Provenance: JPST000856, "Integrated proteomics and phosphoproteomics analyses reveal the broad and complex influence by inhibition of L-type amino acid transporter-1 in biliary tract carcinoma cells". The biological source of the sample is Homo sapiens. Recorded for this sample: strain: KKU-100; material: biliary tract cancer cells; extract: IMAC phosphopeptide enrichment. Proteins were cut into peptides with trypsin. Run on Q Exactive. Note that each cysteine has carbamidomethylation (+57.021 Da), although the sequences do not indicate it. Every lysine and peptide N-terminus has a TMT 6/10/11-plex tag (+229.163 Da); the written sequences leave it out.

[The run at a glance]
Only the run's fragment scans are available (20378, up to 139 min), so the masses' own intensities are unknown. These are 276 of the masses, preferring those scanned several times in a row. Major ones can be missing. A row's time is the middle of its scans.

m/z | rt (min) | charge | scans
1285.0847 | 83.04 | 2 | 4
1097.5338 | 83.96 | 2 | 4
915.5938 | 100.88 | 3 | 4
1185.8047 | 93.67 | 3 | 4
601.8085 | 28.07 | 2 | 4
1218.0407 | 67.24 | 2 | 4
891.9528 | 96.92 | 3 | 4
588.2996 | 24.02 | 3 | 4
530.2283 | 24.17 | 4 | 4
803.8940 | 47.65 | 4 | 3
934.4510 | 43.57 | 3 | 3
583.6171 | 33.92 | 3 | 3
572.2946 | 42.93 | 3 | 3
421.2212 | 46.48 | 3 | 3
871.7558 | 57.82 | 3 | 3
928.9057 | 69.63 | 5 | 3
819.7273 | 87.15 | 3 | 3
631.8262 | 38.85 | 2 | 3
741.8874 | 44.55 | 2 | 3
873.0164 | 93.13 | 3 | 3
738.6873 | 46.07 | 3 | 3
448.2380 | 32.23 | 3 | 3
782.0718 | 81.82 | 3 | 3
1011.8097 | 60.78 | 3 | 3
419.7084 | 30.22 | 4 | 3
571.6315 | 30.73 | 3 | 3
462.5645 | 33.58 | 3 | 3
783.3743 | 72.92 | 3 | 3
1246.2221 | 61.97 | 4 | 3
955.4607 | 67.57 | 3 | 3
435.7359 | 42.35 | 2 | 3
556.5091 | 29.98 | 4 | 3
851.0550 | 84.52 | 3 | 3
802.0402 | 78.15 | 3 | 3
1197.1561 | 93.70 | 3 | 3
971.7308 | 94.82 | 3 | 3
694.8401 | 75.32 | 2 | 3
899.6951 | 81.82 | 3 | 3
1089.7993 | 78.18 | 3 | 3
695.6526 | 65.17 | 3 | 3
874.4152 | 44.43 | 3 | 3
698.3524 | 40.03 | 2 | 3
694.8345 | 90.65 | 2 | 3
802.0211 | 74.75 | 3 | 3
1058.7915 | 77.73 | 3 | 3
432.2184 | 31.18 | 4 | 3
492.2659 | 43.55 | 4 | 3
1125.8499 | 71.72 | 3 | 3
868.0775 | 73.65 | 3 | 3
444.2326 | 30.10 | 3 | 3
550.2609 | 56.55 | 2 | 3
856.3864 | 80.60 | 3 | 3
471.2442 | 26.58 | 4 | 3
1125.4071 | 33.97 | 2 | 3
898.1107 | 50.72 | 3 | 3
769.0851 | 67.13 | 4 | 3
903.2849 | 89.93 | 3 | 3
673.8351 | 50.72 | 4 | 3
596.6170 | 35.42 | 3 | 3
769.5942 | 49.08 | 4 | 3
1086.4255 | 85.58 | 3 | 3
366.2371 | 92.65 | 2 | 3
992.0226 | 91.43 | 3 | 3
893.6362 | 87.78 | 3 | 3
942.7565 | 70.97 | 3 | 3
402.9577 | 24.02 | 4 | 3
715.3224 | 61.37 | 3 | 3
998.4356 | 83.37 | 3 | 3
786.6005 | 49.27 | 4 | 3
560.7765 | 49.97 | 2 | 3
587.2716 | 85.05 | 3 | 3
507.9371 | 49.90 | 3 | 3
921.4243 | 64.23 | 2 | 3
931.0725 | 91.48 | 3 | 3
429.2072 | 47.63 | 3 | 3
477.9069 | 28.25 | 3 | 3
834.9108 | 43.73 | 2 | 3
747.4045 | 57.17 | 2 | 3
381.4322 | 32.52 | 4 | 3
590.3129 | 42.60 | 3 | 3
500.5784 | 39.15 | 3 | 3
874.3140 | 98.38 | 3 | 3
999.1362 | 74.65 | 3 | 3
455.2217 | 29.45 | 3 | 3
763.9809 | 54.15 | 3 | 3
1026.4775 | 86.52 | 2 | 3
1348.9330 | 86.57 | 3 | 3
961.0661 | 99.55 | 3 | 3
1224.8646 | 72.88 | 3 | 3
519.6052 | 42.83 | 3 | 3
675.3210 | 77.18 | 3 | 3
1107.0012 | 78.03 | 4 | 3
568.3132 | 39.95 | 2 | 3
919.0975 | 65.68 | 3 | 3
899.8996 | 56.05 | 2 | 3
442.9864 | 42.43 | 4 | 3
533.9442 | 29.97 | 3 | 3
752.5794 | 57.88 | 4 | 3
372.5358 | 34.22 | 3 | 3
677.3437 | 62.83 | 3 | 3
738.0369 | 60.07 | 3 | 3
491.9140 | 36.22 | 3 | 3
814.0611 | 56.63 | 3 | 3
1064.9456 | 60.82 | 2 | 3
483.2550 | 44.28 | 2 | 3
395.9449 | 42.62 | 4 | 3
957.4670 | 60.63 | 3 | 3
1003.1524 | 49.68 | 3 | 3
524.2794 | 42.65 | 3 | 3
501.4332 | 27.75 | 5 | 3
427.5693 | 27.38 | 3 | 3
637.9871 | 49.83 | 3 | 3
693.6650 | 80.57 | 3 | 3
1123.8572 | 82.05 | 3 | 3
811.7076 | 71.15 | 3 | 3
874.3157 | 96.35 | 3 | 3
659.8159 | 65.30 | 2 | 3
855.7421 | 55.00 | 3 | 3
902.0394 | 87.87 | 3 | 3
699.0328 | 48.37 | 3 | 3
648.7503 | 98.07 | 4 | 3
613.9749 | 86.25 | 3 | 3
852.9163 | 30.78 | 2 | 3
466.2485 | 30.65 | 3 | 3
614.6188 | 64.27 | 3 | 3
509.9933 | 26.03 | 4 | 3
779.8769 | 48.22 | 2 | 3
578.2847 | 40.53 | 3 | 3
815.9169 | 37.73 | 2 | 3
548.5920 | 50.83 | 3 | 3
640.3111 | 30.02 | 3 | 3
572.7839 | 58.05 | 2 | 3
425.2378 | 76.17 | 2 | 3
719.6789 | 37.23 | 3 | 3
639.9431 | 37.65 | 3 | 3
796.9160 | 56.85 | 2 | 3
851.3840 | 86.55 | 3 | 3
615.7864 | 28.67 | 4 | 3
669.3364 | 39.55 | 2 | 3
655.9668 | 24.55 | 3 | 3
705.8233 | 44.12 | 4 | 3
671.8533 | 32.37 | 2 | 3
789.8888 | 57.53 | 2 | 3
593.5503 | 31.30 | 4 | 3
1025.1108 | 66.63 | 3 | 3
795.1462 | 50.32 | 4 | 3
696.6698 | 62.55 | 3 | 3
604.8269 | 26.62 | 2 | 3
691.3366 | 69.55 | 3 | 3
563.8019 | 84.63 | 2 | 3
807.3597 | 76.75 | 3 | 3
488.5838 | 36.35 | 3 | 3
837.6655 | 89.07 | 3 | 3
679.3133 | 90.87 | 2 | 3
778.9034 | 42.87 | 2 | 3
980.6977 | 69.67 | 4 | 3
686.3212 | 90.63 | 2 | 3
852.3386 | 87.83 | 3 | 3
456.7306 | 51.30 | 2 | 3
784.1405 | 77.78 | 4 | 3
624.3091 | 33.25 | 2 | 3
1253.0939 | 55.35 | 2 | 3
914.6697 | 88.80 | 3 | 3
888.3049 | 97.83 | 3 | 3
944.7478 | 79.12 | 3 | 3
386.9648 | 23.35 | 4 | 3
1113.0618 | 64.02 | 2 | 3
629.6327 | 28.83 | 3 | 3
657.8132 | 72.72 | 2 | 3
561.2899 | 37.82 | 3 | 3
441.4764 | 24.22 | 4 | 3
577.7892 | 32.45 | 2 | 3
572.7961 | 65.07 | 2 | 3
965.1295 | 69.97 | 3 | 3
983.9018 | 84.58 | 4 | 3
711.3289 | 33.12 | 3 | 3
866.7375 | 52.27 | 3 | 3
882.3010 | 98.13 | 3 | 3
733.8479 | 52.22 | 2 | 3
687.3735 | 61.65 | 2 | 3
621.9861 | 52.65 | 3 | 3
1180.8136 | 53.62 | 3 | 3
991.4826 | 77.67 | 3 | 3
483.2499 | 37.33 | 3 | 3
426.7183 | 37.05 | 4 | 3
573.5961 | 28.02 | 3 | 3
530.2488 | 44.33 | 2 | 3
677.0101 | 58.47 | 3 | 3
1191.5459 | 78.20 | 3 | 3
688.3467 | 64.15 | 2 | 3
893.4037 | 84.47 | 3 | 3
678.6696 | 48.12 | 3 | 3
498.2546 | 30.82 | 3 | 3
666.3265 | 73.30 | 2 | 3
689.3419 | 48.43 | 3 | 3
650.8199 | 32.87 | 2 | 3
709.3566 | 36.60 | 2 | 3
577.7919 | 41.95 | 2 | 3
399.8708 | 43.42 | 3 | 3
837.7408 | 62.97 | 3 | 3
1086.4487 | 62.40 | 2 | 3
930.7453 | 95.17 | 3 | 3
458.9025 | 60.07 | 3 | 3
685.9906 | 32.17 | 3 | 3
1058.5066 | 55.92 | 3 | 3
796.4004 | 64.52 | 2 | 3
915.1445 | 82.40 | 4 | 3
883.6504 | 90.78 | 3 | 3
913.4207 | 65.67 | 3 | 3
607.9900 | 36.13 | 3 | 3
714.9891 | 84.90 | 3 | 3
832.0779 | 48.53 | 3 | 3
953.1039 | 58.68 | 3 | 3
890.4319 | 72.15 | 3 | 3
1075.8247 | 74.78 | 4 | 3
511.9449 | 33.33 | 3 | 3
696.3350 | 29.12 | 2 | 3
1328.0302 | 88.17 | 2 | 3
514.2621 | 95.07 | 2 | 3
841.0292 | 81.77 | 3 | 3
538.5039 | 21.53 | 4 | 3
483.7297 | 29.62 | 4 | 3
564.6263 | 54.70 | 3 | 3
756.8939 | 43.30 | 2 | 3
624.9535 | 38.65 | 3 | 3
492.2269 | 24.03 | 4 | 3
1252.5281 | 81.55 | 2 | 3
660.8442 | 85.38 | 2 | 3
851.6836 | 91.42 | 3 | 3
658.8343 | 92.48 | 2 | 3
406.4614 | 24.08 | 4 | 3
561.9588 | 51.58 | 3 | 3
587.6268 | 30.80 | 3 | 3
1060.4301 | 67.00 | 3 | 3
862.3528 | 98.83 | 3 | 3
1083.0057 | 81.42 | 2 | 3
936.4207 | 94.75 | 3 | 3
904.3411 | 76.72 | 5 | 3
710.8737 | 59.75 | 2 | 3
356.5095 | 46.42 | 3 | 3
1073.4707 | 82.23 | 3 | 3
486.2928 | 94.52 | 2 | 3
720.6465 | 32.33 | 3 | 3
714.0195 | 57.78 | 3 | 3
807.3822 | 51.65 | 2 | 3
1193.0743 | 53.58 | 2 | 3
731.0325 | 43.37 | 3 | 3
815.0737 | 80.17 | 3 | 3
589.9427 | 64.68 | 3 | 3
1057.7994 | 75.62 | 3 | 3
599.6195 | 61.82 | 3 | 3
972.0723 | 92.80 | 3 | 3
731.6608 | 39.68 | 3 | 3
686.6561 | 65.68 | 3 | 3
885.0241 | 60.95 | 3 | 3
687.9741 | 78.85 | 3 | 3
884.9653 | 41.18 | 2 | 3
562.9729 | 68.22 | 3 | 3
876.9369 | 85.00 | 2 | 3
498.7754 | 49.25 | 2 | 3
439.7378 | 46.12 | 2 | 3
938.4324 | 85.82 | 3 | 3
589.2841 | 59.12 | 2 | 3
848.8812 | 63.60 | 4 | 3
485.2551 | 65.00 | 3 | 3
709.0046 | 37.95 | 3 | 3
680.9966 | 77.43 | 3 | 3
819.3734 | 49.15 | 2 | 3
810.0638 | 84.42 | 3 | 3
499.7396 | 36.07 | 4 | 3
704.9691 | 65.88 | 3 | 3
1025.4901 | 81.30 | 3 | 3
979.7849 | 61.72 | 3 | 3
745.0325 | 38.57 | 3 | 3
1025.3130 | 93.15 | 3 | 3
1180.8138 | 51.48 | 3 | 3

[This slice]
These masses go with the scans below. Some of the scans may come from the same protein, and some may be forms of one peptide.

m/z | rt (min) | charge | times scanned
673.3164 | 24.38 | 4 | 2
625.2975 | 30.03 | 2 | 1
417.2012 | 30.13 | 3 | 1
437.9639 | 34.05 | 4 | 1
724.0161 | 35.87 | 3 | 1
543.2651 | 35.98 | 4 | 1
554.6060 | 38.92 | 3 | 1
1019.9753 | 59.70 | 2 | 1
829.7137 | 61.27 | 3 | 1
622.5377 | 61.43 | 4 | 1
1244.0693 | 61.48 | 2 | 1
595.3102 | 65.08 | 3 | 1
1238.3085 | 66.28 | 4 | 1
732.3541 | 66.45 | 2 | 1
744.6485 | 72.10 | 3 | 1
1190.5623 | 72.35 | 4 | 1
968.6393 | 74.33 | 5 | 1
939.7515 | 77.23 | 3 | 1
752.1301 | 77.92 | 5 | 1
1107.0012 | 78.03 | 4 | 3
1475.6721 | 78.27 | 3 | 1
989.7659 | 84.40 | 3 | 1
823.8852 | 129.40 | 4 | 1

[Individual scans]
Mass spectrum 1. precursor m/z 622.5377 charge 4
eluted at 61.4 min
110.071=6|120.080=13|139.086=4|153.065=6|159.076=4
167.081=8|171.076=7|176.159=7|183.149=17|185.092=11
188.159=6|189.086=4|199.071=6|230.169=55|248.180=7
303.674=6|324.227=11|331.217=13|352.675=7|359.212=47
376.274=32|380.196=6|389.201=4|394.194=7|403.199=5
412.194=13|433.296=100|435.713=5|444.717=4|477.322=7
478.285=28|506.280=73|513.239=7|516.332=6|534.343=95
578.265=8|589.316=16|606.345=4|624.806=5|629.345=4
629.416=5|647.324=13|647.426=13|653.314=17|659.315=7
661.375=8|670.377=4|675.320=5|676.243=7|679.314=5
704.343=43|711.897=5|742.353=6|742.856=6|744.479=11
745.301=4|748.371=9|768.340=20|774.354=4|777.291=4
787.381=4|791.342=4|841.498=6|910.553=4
Proposed sequence: EFM[+15.9949]DTT[+79.9663]GERSPS[+79.9663]PLTGK
Certainty: 25%
Not ruled out: EFM[+15.9949]DTT[+79.9663]GERS[+79.9663]PSPLTGK, probability 25%; EFM[+15.9949]DT[+79.9663]TGERSPS[+79.9663]PLTGK, probability 20%; EFM[+15.9949]DT[+79.9663]TGERS[+79.9663]PSPLTGK, probability 20%
The peaks do not settle the modification site.
Peak assignments (top candidate):
- 433.296: y2
- 534.343: y3
- 506.280: b2
- 230.169: intact tag
- 359.212: b1
- 704.343: b4-CH4SO
- 376.274: y1
- 478.285: a2
- 768.340: b4
- 653.314: b3
- 589.316: b3-CH4SO
- 331.217: a1
- 647.426: y4
- 120.080: F immonium
- 185.092: int. SP
- 744.479: y5
- 167.081: int. SP-H2O
- 516.332: y3-H2O
- 629.416: y4-H2O
- 159.076: int. TG
- 670.377: y11-H3PO4++
- 910.553: y7-H3PO4

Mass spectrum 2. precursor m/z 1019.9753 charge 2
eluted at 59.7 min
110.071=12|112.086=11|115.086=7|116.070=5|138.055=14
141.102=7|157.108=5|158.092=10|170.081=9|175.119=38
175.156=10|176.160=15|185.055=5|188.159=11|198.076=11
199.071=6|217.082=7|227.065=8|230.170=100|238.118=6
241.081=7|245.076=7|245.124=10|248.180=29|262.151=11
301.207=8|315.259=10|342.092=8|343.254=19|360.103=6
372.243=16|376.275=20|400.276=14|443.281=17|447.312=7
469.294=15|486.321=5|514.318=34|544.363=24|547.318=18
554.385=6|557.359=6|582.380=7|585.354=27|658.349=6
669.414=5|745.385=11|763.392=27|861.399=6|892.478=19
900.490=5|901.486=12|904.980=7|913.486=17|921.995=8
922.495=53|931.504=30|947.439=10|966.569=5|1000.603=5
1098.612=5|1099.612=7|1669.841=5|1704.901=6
Proposed sequence: LGS[+79.9663]LSARSDS[+79.9663]EATISR
Certainty: 55%
Not ruled out: LGS[+79.9663]LSARS[+79.9663]DSEATISR, probability 25%; LGSLS[+79.9663]ARSDS[+79.9663]EATISR, probability 5%
The peaks do not settle the modification site.
Peak assignments (top candidate):
- 230.170: intact tag
- 175.119: y1
- 343.254: b1
- 547.318: y5
- 469.294: b3-H3PO4
- 400.276: b2
- 745.385: y7-H3PO4
- 262.151: y2
- 112.086: R-NH3 immonium
- 245.124: y2-NH3
- 158.092: y1-NH3
- 315.259: a1
- 947.439: y9-H3PO4
- 582.380: b4-H3PO4
- 658.349: y6-H2O
- 669.414: b5-H3PO4
- 157.108: y1-H2O
- 1098.612: b9-H3PO4

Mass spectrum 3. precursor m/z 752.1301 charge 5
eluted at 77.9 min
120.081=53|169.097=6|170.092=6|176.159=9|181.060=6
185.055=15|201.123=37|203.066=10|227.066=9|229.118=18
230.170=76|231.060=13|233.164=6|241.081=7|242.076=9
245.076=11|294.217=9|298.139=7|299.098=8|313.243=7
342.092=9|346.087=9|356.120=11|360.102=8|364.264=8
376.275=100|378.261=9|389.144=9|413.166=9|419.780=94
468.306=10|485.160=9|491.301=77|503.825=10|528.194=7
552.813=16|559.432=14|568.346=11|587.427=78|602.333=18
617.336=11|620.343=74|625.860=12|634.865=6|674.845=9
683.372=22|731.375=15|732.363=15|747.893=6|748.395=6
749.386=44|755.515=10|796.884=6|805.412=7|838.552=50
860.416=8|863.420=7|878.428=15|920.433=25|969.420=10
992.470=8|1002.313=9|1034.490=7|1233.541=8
Proposed sequence: KPAT[+79.9663]PAEDDEDDDIDLFGS[+79.9663]DNEEEDK
Certainty: 99%
Not ruled out: none
Peak assignments:
- 376.275: y1
- 419.780: b4-H3PO4++
- 587.427: b1
- 491.301: y2
- 230.170: intact tag
- 620.343: y3
- 120.081: F immonium
- 838.552: b4-H3PO4
- 749.386: y4
- 201.123: int. DI-CO
- 920.433: b13-H3PO4++
- 683.372: b9-H3PO4++
- 602.333: y3-H2O
- 229.118: int. DI
- 552.813: b6++
- 732.363: b9++
- 731.375: y4-H2O
- 878.428: y5
- 559.432: a1
- 231.060: int. DD
- 625.860: b8-H3PO4++
- 617.336: b7++
- 568.346: b7-H3PO4++
- 245.076: int. ED
- 468.306: b5-H3PO4++
- 503.825: b6-H3PO4++
- 755.515: b3
- 969.420: b13++
- 203.066: int. DD-CO
- 294.217: b1++
- 413.166: int. PAED
- 342.092: int. EDD-H2O
- 378.261: b3++
- 227.066: int. ED-H2O
- 346.087: int. DDD
- 674.845: b8++
- 1233.541: y9-H3PO4
- 860.416: y5-H2O
- 992.470: y6
- 360.102: int. EDD
- 1034.490: b15-H3PO4++
- 528.194: int. PAEDD
- 805.412: b11-H3PO4++
- 298.139: int. PAE
- 748.395: b10-H3PO4++ iso1
- 796.884: b10++
- 747.893: b10-H3PO4++
- 169.097: int. PA

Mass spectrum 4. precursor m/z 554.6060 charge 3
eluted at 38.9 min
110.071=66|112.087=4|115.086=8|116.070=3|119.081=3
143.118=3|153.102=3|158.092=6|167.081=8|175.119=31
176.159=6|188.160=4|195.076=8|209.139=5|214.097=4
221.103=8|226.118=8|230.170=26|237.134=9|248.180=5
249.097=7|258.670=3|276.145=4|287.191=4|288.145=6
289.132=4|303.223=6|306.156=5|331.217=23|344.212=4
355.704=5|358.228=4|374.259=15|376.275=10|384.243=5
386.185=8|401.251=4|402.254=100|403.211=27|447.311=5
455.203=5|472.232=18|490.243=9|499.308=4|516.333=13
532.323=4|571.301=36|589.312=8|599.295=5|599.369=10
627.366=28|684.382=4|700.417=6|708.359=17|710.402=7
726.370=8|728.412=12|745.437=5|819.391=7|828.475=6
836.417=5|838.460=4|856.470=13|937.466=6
Proposed sequence: TAPQTQHVS[+79.9663]PMR
Certainty: 99%
Not ruled out: none
Peak assignments:
- 402.254: b2
- 110.071: H immonium
- 571.301: y5-H3PO4
- 175.119: y1
- 627.366: b4
- 403.211: y3
- 230.170: intact tag
- 331.217: b1
- 472.232: y4-H3PO4
- 708.359: y6-H3PO4
- 374.259: a2
- 856.470: b6
- 728.412: b5
- 599.369: a4
- 237.134: int. HV
- 386.185: y3-NH3
- 226.118: int. PQ
- 710.402: b5-H2O
- 700.417: a5
- 158.092: y1-NH3
- 828.475: a6
- 937.466: y8-H3PO4
- 303.223: a1
- 384.243: b2-H2O
- 306.156: y2
- 836.417: y7-H3PO4
- 209.139: int. HV-CO
- 112.087: R-NH3 immonium
- 838.460: b6-H2O
- 499.308: b3
- 289.132: y2-NH3

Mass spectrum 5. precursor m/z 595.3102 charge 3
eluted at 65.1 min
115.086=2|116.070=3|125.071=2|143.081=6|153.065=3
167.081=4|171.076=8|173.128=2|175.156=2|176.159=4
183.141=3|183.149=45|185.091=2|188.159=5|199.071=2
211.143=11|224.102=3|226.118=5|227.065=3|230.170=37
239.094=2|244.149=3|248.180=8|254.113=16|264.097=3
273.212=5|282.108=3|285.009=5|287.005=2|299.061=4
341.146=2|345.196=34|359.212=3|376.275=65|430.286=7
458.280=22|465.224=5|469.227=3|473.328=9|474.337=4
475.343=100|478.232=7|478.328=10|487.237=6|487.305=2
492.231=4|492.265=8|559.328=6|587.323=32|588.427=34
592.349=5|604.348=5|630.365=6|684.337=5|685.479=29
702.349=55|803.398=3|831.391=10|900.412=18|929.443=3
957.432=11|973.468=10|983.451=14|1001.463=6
Proposed sequence: DLEDES[+79.9663]TPIVK
Certainty: 60%
Not ruled out: DLEDEST[+79.9663]PIVK, probability 40%
The peaks do not settle the modification site.
Peak assignments (top candidate):
- 475.343: y2
- 376.275: y1
- 702.349: b4
- 183.149: int. PI-CO
- 230.170: intact tag
- 588.427: y3
- 345.196: b1
- 587.323: b3
- 685.479: y4
- 458.280: b2
- 900.412: b6-H3PO4
- 211.143: int. PI
- 831.391: b5
- 430.286: a2
- 559.328: a3
- 1001.463: b7-H3PO4
- 684.337: b4-H2O
- 803.398: a5

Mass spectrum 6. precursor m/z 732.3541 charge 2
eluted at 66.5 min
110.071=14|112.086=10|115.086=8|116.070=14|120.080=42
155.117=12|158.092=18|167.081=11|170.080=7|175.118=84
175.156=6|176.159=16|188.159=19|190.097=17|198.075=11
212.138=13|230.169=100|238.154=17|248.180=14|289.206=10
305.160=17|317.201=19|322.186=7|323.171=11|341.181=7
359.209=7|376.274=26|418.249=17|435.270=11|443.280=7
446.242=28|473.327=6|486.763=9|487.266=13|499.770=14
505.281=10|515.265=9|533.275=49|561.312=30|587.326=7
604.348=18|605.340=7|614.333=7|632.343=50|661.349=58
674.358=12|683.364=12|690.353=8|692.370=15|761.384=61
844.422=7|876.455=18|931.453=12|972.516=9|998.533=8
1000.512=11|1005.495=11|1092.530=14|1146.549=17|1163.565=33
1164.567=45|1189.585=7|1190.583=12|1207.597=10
Proposed sequence: SESVETS[+79.9663]LFR
Certainty: 60%
Not ruled out: SESVET[+79.9663]SLFR, probability 40%
The peaks do not settle the modification site.
Peak assignments (top candidate):
- 230.169: intact tag
- 175.118: y1
- 761.384: b5
- 632.343: b4
- 533.275: b3
- 120.080: F immonium
- 446.242: b2
- 317.201: b1
- 604.348: a4
- 158.092: y1-NH3
- 305.160: y2-NH3
- 418.249: a2
- 683.364: precursor-H3PO4++
- 931.453: b7-H3PO4
- 435.270: y3
- 289.206: a1
- 505.281: a3
- 112.086: R-NH3 immonium
- 515.265: b3-H2O
- 614.333: b4-H2O
- 322.186: y2
- 844.422: b6-H2O
- 605.340: y5-H3PO4

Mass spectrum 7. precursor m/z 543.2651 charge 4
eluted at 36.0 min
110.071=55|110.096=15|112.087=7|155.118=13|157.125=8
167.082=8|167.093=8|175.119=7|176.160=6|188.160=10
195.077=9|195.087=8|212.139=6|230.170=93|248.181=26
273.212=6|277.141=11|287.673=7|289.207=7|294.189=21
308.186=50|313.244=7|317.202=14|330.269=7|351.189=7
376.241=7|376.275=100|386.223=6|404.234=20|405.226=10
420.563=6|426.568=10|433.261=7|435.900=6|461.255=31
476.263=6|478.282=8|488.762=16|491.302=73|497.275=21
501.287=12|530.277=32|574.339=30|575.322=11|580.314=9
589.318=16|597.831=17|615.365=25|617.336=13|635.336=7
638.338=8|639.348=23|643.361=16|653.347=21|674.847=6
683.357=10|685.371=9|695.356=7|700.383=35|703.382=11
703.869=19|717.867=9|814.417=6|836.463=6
Proposed sequence: SSGS[+79.9663]LGHRPSQEM[+15.9949]DK
Certainty: 98%
Not ruled out: none
Peak assignments:
- 376.275: y1
- 230.170: intact tag
- 491.302: y2
- 110.071: H immonium
- 700.383: b6-H3PO4
- 530.277: b4-H3PO4
- 461.255: b3
- 574.339: y3-CH4SO
- 653.347: b11-H3PO4++
- 497.275: b8-H3PO4++
- 404.234: b2
- 643.361: b5-H3PO4
- 589.318: b10-H3PO4++
- 317.202: b1
- 703.382: y4-CH4SO
- 717.867: b12-H3PO4++
- 195.087: int. GH
- 638.338: y3
- 167.093: int. GH-CO
- 376.241: a2
- 433.261: a3
- 351.189: int. GHR
- 112.087: R-NH3 immonium
- 289.207: a1
- 386.223: b2-H2O

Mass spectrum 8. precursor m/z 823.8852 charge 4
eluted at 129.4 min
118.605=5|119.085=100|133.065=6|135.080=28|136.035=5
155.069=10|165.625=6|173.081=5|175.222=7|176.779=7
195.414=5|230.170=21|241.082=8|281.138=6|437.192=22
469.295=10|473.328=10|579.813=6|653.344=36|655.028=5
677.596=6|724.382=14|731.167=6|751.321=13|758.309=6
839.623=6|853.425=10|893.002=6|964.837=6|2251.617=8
Proposed sequence: unassigned

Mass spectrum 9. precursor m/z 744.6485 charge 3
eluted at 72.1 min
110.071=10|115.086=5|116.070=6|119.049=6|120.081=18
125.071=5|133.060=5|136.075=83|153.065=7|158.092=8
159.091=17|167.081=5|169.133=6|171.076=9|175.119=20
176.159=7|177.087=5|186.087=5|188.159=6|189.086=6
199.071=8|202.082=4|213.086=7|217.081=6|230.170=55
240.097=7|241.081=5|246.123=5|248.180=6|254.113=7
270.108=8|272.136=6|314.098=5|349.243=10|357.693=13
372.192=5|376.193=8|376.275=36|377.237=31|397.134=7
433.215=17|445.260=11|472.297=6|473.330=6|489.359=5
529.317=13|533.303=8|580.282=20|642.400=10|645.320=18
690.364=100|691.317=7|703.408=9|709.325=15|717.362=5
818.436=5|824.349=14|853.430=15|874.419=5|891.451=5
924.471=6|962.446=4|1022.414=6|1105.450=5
Proposed sequence: FPTDYASTS[+79.9663]EDEFGSNR
Certainty: 60%
Not ruled out: FPTDYAS[+79.9663]TSEDEFGSNR, probability 20%; FPTDYAST[+79.9663]SEDEFGSNR, probability 15%
The peaks do not settle the modification site.
Peak assignments (top candidate):
- 690.364: b4
- 136.075: Y immonium
- 230.170: intact tag
- 377.237: b1
- 580.282: y5
- 175.119: y1
- 120.081: F immonium
- 433.215: y4
- 853.430: b5
- 709.325: y6
- 824.349: y7
- 349.243: a1
- 171.076: int. ST-H2O
- 158.092: y1-NH3
- 376.193: y3
- 199.071: int. TD-H2O
- 691.317: y6-H2O
- 272.136: y2-NH3
- 1022.414: y9-H3PO4
- 189.086: int. ST
- 217.081: int. TD
- 924.471: b6
- 202.082: int. SN

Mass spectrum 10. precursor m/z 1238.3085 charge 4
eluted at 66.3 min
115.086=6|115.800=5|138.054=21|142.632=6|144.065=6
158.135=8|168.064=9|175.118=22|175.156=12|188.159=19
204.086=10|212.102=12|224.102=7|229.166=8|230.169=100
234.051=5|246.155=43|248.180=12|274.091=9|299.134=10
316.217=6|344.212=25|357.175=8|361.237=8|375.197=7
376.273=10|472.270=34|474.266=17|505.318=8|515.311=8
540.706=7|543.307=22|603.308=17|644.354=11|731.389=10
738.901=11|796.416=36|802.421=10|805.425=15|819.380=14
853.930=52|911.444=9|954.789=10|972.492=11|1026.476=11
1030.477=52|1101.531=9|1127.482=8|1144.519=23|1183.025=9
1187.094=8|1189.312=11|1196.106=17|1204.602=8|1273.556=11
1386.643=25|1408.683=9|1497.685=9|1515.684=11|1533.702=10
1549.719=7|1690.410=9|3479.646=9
Proposed sequence: NQATSATSEKDN[+0.9840]DDDQS[+79.9663]DKGT[+79.9663]YTIELENPNSEEVEAR with an M+1 precursor
Certainty: 85%
Not ruled out: none
Peak assignments:
- 230.169: intact tag
- 853.930: b12++
- 1030.477: y9
- 246.155: y2
- 796.416: b11++
- 472.270: b2
- 344.212: b1
- 1386.643: y12
- 1144.519: y10
- 543.307: b3
- 175.118: y1
- 474.266: y4
- 603.308: y5
- 819.380: y7
- 212.102: int. NP
- 644.354: b4
- 1026.476: b15++
- 972.492: b8-H2O
- 738.901: b10++
- 1273.556: y11
- 1515.684: y13
- 299.134: int. PNS
- 802.421: b6
- 731.389: b5
- 1101.531: b9-H2O
- 1497.685: y13-H2O
- 911.444: b13++
- 515.311: a3
- 1127.482: y10-NH3
- 357.175: int. LEN
- 375.197: y3
- 316.217: a1

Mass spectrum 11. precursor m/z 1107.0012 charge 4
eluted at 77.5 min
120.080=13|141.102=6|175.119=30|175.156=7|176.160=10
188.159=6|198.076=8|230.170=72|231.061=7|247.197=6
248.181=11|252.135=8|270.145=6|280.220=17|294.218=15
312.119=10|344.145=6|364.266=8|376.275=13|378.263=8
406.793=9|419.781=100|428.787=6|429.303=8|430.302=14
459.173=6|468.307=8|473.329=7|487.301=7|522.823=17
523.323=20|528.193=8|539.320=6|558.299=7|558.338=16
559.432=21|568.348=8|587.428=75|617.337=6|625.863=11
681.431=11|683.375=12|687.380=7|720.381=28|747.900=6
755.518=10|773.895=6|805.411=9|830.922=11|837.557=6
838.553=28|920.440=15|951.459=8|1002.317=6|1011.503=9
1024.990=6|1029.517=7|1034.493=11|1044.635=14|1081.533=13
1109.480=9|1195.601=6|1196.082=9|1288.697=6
Compared with scan 3, this peptide measures about 668.36 Da heavier. The peaks in common include that scan's b1, b1++, b3, b3++ and b7++. Shifted by that mass: scan 3's y1 to 1044.635 (y7 here), y3 to 1288.697 (y9 here).
Proposed sequence: KPAT[+79.9663]PAEDDEDDDIDLFGS[+79.9663]DNEEEDKEAAQLR
Certainty: 99%
Not ruled out: none
Peak assignments:
- 419.781: b4-H3PO4++
- 587.428: b1
- 230.170: intact tag
- 175.119: y1
- 838.553: b4-H3PO4
- 559.432: a1
- 523.323: y7++ iso1
- 522.823: y7++
- 558.338: y5
- 294.218: b1++
- 920.440: b13-H3PO4++
- 1044.635: y7
- 1081.533: y17-H3PO4++
- 120.080: F immonium
- 683.375: b9-H3PO4++
- 1034.493: b15-H3PO4++
- 625.863: b8-H3PO4++
- 830.922: y12++
- 755.518: b3
- 805.411: b11-H3PO4++
- 568.348: b7-H3PO4++
- 468.307: b5-H3PO4++
- 528.193: int. PAEDD
- 951.459: y15-H3PO4++
- 378.263: b3++
- 231.061: int. DD
- 487.301: y4
- 687.380: y6
- 773.895: y11++
- 344.145: int. DDI
- 459.173: int. DDDI
- 1195.601: y19-H3PO4++
- 617.337: b7++
- 1288.697: y9
- 1024.990: y16-H3PO4++
- 747.900: b10-H3PO4++

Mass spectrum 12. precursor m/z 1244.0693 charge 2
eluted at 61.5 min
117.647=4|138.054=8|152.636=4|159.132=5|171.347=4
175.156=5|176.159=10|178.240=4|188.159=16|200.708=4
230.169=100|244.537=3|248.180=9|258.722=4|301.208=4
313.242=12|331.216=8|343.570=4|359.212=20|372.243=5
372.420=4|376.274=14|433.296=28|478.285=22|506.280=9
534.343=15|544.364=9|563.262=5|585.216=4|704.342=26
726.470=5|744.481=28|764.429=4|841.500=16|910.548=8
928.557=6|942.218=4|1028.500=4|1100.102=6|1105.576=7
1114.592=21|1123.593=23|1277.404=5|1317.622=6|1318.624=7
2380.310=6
Proposed sequence: EFM[+15.9949]DTTGERS[+79.9663]PS[+79.9663]PLTGK
Certainty: 45%
Not ruled out: EFM[+15.9949]DT[+79.9663]TGERS[+79.9663]PSPLTGK, probability 20%; EFM[+15.9949]DTT[+79.9663]GERS[+79.9663]PSPLTGK, probability 10%; EFM[+15.9949]DT[+79.9663]TGERSPS[+79.9663]PLTGK, probability 10%
The peaks do not settle the modification site.
Peak assignments (top candidate):
- 230.169: intact tag
- 744.481: y5
- 433.296: y2
- 704.342: b4-CH4SO
- 478.285: a2
- 359.212: b1
- 534.343: y3
- 376.274: y1
- 506.280: b2
- 910.548: y7-H3PO4
- 331.216: a1
- 726.470: y5-H2O

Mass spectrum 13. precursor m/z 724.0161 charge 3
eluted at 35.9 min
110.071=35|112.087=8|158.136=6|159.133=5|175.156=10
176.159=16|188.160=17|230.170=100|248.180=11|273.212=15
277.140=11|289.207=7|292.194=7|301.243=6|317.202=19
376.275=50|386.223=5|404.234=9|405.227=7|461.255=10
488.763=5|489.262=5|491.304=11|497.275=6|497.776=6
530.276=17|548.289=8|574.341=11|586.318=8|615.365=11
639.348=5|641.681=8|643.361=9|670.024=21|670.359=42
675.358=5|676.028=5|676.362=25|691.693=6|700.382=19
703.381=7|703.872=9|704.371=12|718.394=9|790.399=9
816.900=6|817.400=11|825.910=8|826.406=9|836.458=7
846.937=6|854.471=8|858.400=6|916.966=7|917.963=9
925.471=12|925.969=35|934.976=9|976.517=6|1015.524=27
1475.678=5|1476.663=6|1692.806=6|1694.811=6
The same neutral mass as scan 7, at another charge and at about the same time. Shared peaks include that scan's b1, b2, b3, y1 and y2.
Proposed sequence: SSGS[+79.9663]LGHRPSQEM[+15.9949]DK
Certainty: 75%
Not ruled out: SSGSLGHRPS[+79.9663]QEM[+15.9949]DK, probability 25%
The peaks do not settle the modification site.
Peak assignments (top candidate):
- 230.170: intact tag
- 376.275: y1
- 110.071: H immonium
- 1015.524: y7-CH4SO
- 700.382: b6-H3PO4
- 317.202: b1
- 530.276: b4-H3PO4
- 574.341: y3-CH4SO
- 491.304: y2
- 461.255: b3
- 643.361: b5-H3PO4
- 404.234: b2
- 112.087: R-NH3 immonium
- 703.381: y4-CH4SO
- 289.207: a1
- 497.776: b8-H3PO4++ iso1
- 497.275: b8-H3PO4++
- 386.223: b2-H2O

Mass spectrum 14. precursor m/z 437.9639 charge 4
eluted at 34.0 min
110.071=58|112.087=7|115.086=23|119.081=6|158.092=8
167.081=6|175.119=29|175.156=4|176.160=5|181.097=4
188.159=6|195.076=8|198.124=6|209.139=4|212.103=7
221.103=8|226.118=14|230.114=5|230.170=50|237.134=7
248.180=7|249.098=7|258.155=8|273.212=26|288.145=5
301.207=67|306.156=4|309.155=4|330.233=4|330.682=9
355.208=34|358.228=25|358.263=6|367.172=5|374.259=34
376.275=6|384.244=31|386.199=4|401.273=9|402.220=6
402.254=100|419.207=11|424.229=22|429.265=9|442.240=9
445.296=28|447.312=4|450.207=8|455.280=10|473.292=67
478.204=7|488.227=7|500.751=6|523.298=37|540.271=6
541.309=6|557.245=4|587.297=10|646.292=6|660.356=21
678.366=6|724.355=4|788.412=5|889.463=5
Proposed sequence: ATAPQTQHVS[+79.9663]PM[+15.9949]R
Certainty: 99%
Not ruled out: none
Peak assignments:
- 402.254: b2
- 473.292: b3
- 301.207: b1
- 110.071: H immonium
- 230.170: intact tag
- 355.208: y3-CH4SO
- 374.259: a2
- 384.244: b2-H2O
- 175.119: y1
- 445.296: a3
- 273.212: a1
- 226.118: int. PQ
- 419.207: y3
- 455.280: b3-H2O
- 587.297: y5-H3PO4
- 258.155: y2-CH4SO
- 158.092: y1-NH3
- 237.134: int. HV
- 488.227: y4-H3PO4
- 112.087: R-NH3 immonium
- 212.103: int. QT-H2O
- 198.124: int. PQ-CO
- 367.172: int. TQH
- 230.114: int. QT
- 724.355: y6-H3PO4
- 209.139: int. HV-CO

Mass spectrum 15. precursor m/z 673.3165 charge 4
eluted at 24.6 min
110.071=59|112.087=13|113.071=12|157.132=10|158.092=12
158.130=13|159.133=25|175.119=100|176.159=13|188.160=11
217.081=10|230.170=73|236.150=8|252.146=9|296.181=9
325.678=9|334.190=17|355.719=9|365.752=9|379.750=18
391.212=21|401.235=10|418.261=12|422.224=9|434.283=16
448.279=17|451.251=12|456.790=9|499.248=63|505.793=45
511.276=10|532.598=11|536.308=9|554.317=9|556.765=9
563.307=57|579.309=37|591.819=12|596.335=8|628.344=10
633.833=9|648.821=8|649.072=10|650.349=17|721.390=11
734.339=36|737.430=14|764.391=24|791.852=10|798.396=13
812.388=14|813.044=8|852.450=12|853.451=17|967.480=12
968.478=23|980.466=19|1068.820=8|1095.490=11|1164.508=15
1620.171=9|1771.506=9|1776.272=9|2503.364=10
Proposed sequence: GNKHDDGT[+79.9663]QSDSENAGAHRR
Certainty: 50%
Not ruled out: GNKHDDGTQS[+79.9663]DSENAGAHRR, probability 50%
The peaks do not settle the modification site.
Peak assignments (top candidate):
- 175.119: y1
- 230.170: intact tag
- 499.248: y9++
- 110.071: H immonium
- 563.307: b6++
- 505.793: b5++
- 579.309: y5-NH3
- 734.339: y14-H3PO4++
- 764.391: y7-NH3
- 391.212: y7++
- 980.466: y9-NH3
- 379.750: b3++
- 650.349: y6-NH3
- 334.190: y6++
- 448.279: b4++
- 798.396: b11-H3PO4++
- 112.087: R-NH3 immonium
- 158.092: y1-NH3
- 451.251: y3-NH3
- 591.819: b7++
- 1095.490: y10-NH3
- 649.072: precursor-H3PO4++++ iso1
- 791.852: y15-H3PO4++
- 401.235: b2
- 217.081: int. SE
- 325.678: y6-NH3++
- 422.224: int. GAHR
- 556.765: y10++
- 596.335: y5
- 648.821: precursor-H3PO4++++

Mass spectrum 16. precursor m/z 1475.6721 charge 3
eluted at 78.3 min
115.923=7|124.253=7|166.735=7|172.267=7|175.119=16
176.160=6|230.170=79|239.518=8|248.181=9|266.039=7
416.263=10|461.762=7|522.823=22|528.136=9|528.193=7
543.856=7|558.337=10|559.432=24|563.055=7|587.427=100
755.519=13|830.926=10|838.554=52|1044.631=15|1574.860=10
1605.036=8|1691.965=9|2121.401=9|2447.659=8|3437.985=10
The same neutral mass as scan 11, in a different charge state. Recurring here: scan 11's b1, b3, y1, y5, y7, y7++ and y12++.
Proposed sequence: KPAT[+79.9663]PAEDDEDDDIDLFGS[+79.9663]DNEEEDKEAAQLR
Certainty: 90%
Not ruled out: none
Peak assignments:
- 587.427: b1
- 230.170: intact tag
- 838.554: b4-H3PO4
- 559.432: a1
- 522.823: y7++
- 175.119: y1
- 1044.631: y7
- 755.519: b3
- 416.263: y3
- 830.926: y12++
- 558.337: y5
- 528.193: int. PAEDD

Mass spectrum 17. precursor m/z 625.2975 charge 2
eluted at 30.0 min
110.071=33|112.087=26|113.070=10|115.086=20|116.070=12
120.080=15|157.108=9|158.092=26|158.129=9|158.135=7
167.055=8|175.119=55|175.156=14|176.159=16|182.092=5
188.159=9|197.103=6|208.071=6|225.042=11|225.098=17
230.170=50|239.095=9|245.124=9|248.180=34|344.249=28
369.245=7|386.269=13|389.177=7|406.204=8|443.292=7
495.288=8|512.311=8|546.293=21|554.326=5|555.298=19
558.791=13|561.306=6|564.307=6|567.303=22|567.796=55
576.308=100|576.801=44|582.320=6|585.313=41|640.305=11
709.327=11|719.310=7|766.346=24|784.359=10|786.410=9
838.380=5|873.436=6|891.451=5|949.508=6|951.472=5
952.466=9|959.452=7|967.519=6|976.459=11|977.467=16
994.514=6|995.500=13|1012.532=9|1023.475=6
Proposed sequence: RGS[+79.9663]SFGSSR
Certainty: 95%
Not ruled out: none
Peak assignments:
- 576.308: precursor-H3PO4++
- 175.119: y1
- 230.170: intact tag
- 112.087: R-NH3 immonium
- 158.092: y1-NH3
- 766.346: y8-H3PO4
- 120.080: F immonium
- 386.269: b1
- 640.305: y6
- 709.327: y7-H3PO4
- 245.124: y2-NH3
- 157.108: y1-H2O
- 512.311: b3-H3PO4
- 406.204: y4
- 443.292: b2
- 389.177: y4-NH3

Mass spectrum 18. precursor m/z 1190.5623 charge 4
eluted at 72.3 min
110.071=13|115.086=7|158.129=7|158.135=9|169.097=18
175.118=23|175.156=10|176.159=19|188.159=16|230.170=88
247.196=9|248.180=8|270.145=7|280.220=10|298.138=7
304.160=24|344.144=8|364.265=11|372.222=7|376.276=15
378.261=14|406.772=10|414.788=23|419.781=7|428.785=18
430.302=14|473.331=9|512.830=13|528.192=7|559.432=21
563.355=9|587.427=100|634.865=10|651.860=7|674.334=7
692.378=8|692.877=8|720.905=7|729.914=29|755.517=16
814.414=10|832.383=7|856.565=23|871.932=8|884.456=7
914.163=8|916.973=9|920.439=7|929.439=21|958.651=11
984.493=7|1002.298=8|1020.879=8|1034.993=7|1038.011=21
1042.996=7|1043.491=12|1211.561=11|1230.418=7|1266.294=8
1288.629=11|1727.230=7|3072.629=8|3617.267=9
Against scan 16, the neutral mass is about 334.23 Da heavier. Shared peaks include scan 16's b1, b3 and y1.
Proposed sequence: KPATPAEDDEDDDIDLFGS[+79.9663]DNEEEDKEAAQLREER
Certainty: 90%
Not ruled out: none
Peak assignments:
- 587.427: b1
- 230.170: intact tag
- 729.914: y10++
- 304.160: y2
- 856.565: b4
- 175.118: y1
- 1038.011: y15++
- 929.439: b13++
- 559.432: a1
- 169.097: int. PA
- 428.785: b4++
- 755.517: b3
- 378.261: b3++
- 512.830: b6++
- 1043.491: b15++
- 1288.629: y20-H3PO4++
- 634.865: b8++
- 814.414: b11++
- 692.877: b9++ iso1
- 344.144: int. DDI
- 692.378: b9++
- 871.932: b12++
- 720.905: y10-H2O++
- 419.781: b4-H2O++
- 920.439: b13-H2O++
- 884.456: y7-NH3
- 270.145: int. PAT
- 298.138: int. PAE
- 528.192: int. PAEDD

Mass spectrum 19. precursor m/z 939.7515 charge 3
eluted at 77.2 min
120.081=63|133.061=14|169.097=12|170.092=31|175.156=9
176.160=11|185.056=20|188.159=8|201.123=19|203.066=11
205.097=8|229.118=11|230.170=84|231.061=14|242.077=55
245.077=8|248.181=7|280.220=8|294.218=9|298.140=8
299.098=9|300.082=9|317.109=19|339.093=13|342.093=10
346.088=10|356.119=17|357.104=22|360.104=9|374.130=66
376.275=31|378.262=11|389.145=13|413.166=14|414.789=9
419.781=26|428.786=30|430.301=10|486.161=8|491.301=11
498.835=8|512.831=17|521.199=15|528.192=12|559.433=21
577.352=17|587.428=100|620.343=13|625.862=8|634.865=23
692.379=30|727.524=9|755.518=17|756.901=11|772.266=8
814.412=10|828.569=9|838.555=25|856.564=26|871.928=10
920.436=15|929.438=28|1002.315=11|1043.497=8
Compared with scan 3, this peptide measures about 939.38 Da lighter. The peaks in common include that scan's b1, b1++, b3 and b3++.
Proposed sequence: KPATPAEDDEDDDIDLFGS[+79.9663]DN
Certainty: 99%
Not ruled out: none
Peak assignments:
- 587.428: b1
- 230.170: intact tag
- 374.130: y4-H3PO4
- 120.081: F immonium
- 428.786: b4++
- 692.379: b9++
- 929.438: b13++
- 856.564: b4
- 419.781: b4-H2O++
- 838.555: b4-H2O
- 634.865: b8++
- 559.433: a1
- 201.123: int. DI-CO
- 317.109: y3-H3PO4
- 755.518: b3
- 512.831: b6++
- 577.352: b7++
- 521.199: y5-H3PO4
- 920.436: b13-H2O++
- 231.061: y2-NH3
- 133.061: y1
- 413.166: int. PAED
- 528.192: int. PAEDD
- 169.097: int. PA
- 378.262: b3++
- 229.118: int. DI
- 756.901: b10++
- 814.412: b11++
- 871.928: b12++
- 346.088: int. DDD
- 342.093: int. EDD-H2O
- 360.104: int. EDD
- 828.569: a4
- 727.524: a3
- 294.218: b1++
- 205.097: int. FG
- 625.862: b8-H2O++
- 1043.497: b15++
- 245.077: int. ED
- 298.140: int. PAE

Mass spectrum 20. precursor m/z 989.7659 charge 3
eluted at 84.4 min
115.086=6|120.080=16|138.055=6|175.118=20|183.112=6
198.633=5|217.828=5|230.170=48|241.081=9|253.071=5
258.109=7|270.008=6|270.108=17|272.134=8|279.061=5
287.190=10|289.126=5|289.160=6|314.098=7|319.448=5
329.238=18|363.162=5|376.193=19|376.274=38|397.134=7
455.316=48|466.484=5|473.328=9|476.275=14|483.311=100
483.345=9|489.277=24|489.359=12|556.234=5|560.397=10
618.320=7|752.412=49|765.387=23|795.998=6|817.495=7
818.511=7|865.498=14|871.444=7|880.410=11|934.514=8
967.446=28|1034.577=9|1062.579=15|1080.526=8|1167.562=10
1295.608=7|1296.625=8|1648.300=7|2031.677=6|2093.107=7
Proposed sequence: GPVPGDLS[+79.9663]QTS[+79.9663]EDQSLSDFEISNR
Certainty: 60%
Not ruled out: GPVPGDLS[+79.9663]QT[+79.9663]SEDQSLSDFEISNR, probability 30%; GPVPGDLSQT[+79.9663]S[+79.9663]EDQSLSDFEISNR, probability 10%
The peaks do not settle the modification site.
Peak assignments (top candidate):
- 483.311: b3
- 752.412: b6
- 455.316: a3
- 230.170: intact tag
- 967.446: y8
- 489.277: y4
- 765.387: y6
- 175.118: y1
- 376.193: y3
- 270.108: int. PGD
- 120.080: F immonium
- 1062.579: b9-H3PO4
- 865.498: b7
- 880.410: y7
- 1167.562: y10
- 287.190: b1
- 1080.526: y9
- 272.134: y2-NH3
- 934.514: b8-H3PO4
- 1295.608: y11
- 618.320: y5
- 289.160: y2

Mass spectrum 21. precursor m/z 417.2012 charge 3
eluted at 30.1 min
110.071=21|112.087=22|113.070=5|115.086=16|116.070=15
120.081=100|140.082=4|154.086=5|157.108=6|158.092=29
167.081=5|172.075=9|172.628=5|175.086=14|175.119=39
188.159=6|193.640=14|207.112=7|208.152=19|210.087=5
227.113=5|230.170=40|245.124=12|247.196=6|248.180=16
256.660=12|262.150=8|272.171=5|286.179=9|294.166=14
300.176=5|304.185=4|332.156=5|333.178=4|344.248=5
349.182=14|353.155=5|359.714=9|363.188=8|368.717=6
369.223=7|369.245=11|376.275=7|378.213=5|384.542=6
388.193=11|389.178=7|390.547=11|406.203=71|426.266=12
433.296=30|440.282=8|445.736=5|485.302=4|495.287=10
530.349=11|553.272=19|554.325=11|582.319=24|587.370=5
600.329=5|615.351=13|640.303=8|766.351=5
Same neutral mass as scan 17, at another charge and at about the same time. The peaks in common include that scan's y1, y4 and y6.
Proposed sequence: RGS[+79.9663]SFGSSR
Certainty: 98%
Not ruled out: none
Peak assignments:
- 120.081: F immonium
- 406.203: y4
- 230.170: intact tag
- 175.119: y1
- 158.092: y1-NH3
- 112.087: R-NH3 immonium
- 553.272: y5
- 193.640: b1++
- 349.182: y3
- 256.660: b3-H3PO4++
- 426.266: b2-NH3
- 245.124: y2-NH3
- 388.193: y4-H2O
- 262.150: y2
- 640.303: y6
- 389.178: y4-NH3
- 157.108: y1-H2O
- 384.542: precursor-H3PO4+++
- 445.736: b7-H3PO4++
- 300.176: b4-H3PO4++
- 332.156: y3-NH3
- 766.351: y8-H3PO4

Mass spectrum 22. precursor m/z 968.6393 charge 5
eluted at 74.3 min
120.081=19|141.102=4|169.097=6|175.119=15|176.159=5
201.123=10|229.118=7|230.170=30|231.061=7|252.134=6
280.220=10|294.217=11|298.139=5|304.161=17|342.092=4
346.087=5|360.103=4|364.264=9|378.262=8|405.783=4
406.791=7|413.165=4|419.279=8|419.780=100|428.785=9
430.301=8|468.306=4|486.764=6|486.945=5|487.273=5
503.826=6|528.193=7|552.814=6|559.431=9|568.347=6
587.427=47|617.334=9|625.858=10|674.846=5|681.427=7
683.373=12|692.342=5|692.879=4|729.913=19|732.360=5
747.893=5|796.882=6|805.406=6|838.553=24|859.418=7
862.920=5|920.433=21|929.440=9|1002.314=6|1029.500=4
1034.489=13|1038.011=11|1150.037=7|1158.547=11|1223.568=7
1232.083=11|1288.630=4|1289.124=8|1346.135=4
Compared with scan 18, the neutral mass is about 79.94 Da heavier. Shared peaks include that scan's b1, b3++, y1, y2, y10++ and y15++. Shifted by that mass, divided by the ion's charge: scan 18's b8++ to 674.846, b9++ to 732.360.
Proposed sequence: KPAT[+79.9663]PAEDDEDDDIDLFGS[+79.9663]DNEEEDKEAAQLREER
Certainty: 99%
Not ruled out: none
Peak assignments:
- 419.780: b4-H3PO4++
- 587.427: b1
- 230.170: intact tag
- 838.553: b4-H3PO4
- 920.433: b13-H3PO4++
- 729.913: y10++
- 120.081: F immonium
- 304.161: y2
- 175.119: y1
- 1034.489: b15-H3PO4++
- 683.373: b9-H3PO4++
- 1038.011: y15++
- 294.217: b1++
- 1232.083: y19-H3PO4++
- 1158.547: y18-H3PO4++
- 625.858: b8-H3PO4++
- 201.123: int. DI-CO
- 617.334: b7++
- 559.431: a1
- 378.262: b3++
- 1289.124: y20-H3PO4++ iso1
- 231.061: int. DD
- 229.118: int. DI
- 528.193: int. PAEDD
- 552.814: b6++
- 796.882: b10++
- 503.826: b6-H3PO4++
- 805.406: b11-H3PO4++
- 568.347: b7-H3PO4++
- 169.097: int. PA
- 486.764: y8++
- 692.342: y15+++
- 862.920: b12-H3PO4++
- 732.360: b9++
- 346.087: int. DDD
- 486.945: y10+++
- 747.893: b10-H3PO4++
- 298.139: int. PAE
- 674.846: b8++
- 1288.630: y20-H3PO4++
- 468.306: b5-H3PO4++
- 413.165: int. PAED
- 141.102: int. PA-CO
- 360.103: int. EDD
- 1029.500: y15-NH3++
- 342.092: int. EDD-H2O
- 1346.135: y21-H3PO4++

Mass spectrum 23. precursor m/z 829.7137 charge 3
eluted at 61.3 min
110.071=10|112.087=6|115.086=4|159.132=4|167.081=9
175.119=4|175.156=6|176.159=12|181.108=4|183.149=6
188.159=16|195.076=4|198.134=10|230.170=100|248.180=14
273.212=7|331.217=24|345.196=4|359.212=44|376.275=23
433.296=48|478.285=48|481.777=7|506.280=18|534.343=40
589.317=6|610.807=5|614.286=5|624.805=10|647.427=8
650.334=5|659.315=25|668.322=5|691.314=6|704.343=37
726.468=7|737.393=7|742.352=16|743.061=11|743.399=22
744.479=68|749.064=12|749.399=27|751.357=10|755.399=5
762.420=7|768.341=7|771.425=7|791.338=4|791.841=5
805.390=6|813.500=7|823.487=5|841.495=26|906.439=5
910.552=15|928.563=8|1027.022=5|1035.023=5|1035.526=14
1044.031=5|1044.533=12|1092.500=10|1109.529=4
Proposed sequence: EFM[+15.9949]DTTGERS[+79.9663]PS[+79.9663]PLTGK
Certainty: 50%
Not ruled out: EFM[+15.9949]DT[+79.9663]TGERSPS[+79.9663]PLTGK, probability 25%; EFM[+15.9949]DTT[+79.9663]GERSPS[+79.9663]PLTGK, probability 10%; EFM[+15.9949]DT[+79.9663]TGERS[+79.9663]PSPLTGK, probability 5%
The peaks do not settle the modification site.
Peak assignments (top candidate):
- 230.170: intact tag
- 744.479: y5
- 478.285: a2
- 433.296: y2
- 359.212: b1
- 534.343: y3
- 704.343: b4-CH4SO
- 331.217: a1
- 376.275: y1
- 506.280: b2
- 910.552: y7-H3PO4
- 1092.500: b8-CH4SO
- 647.427: y4
- 813.500: y6-H3PO4
- 726.468: y5-H2O
- 768.341: b4
- 805.390: b5-CH4SO
- 691.314: b10-H3PO4++
- 589.317: b3-CH4SO
- 112.087: R-NH3 immonium
- 906.439: b6-CH4SO

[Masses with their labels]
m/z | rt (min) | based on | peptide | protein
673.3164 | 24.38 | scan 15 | GNKHDDGT[+79.9663]QSDSENAGAHRR (site uncertain) | CEP170
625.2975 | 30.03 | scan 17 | RGS[+79.9663]SFGSSR | SIPA1L2
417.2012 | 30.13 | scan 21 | RGS[+79.9663]SFGSSR | SIPA1L2
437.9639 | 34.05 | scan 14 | ATAPQTQHVS[+79.9663]PM[+15.9949]R | EEF1D
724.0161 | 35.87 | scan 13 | SSGS[+79.9663]LGHRPSQEM[+15.9949]DK (site uncertain) | CEP170
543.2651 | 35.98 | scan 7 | SSGS[+79.9663]LGHRPSQEM[+15.9949]DK | CEP170
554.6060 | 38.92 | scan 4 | TAPQTQHVS[+79.9663]PMR | EEF1D
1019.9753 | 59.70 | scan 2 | LGS[+79.9663]LSARSDS[+79.9663]EATISR (site uncertain) | CEP170
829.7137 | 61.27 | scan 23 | EFM[+15.9949]DTTGERS[+79.9663]PS[+79.9663]PLTGK (site uncertain) | SIPA1L2
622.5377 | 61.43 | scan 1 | EFM[+15.9949]DTT[+79.9663]GERSPS[+79.9663]PLTGK (site uncertain) | SIPA1L2
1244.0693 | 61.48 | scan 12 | EFM[+15.9949]DTTGERS[+79.9663]PS[+79.9663]PLTGK (site uncertain) | SIPA1L2
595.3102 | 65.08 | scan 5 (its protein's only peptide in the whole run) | DLEDES[+79.9663]TPIVK (site uncertain) | ATP13A1 (rests on one peptide)
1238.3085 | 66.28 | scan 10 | NQATSATSEKDN[+0.9840]DDDQS[+79.9663]DKGT[+79.9663]YTIELENPNSEEVEAR with an M+1 precursor | CEP170
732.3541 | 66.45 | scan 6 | SESVETS[+79.9663]LFR (site uncertain) | SIPA1L2
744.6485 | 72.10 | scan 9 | FPTDYASTS[+79.9663]EDEFGSNR (site uncertain) | CEP170
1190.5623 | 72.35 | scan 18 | KPATPAEDDEDDDIDLFGS[+79.9663]DNEEEDKEAAQLREER | EEF1D
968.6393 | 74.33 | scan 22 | KPAT[+79.9663]PAEDDEDDDIDLFGS[+79.9663]DNEEEDKEAAQLREER | EEF1D
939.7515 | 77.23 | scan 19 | KPATPAEDDEDDDIDLFGS[+79.9663]DN | EEF1D
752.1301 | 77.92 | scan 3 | KPAT[+79.9663]PAEDDEDDDIDLFGS[+79.9663]DNEEEDK | EEF1D
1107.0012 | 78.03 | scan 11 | KPAT[+79.9663]PAEDDEDDDIDLFGS[+79.9663]DNEEEDKEAAQLR | EEF1D
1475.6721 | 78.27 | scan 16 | KPAT[+79.9663]PAEDDEDDDIDLFGS[+79.9663]DNEEEDKEAAQLR | EEF1D
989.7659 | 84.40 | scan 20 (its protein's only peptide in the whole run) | GPVPGDLS[+79.9663]QTS[+79.9663]EDQSLSDFEISNR (site uncertain) | SNX29 (rests on one peptide)
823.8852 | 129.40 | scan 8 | unlabelled | -

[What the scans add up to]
- Scans 1, 6, 12, 17, 21 and 23: 3 peptides of Signal-induced proliferation-associated 1-like protein 2 (SIPA1L2, Q9P2F8). These scans cover residues 284-293, 1497-1505 and 1641-1657 of its 1722 residues.
- Scans 2, 7, 9, 10, 13 and 15: 5 peptides of Centrosomal protein of 170 kDa (CEP170, Q5SW79). These scans cover residues 370-389, 463-477, 481-517, 1158-1173 and 1233-1249 of its 1584 residues.
- Scans 3, 4, 11, 14, 16, 18, 19 and 22: 6 peptides of Elongation factor 1-delta (EEF1D, P29692). These scans cover residues 124-136 and 144-178 of its 281 residues.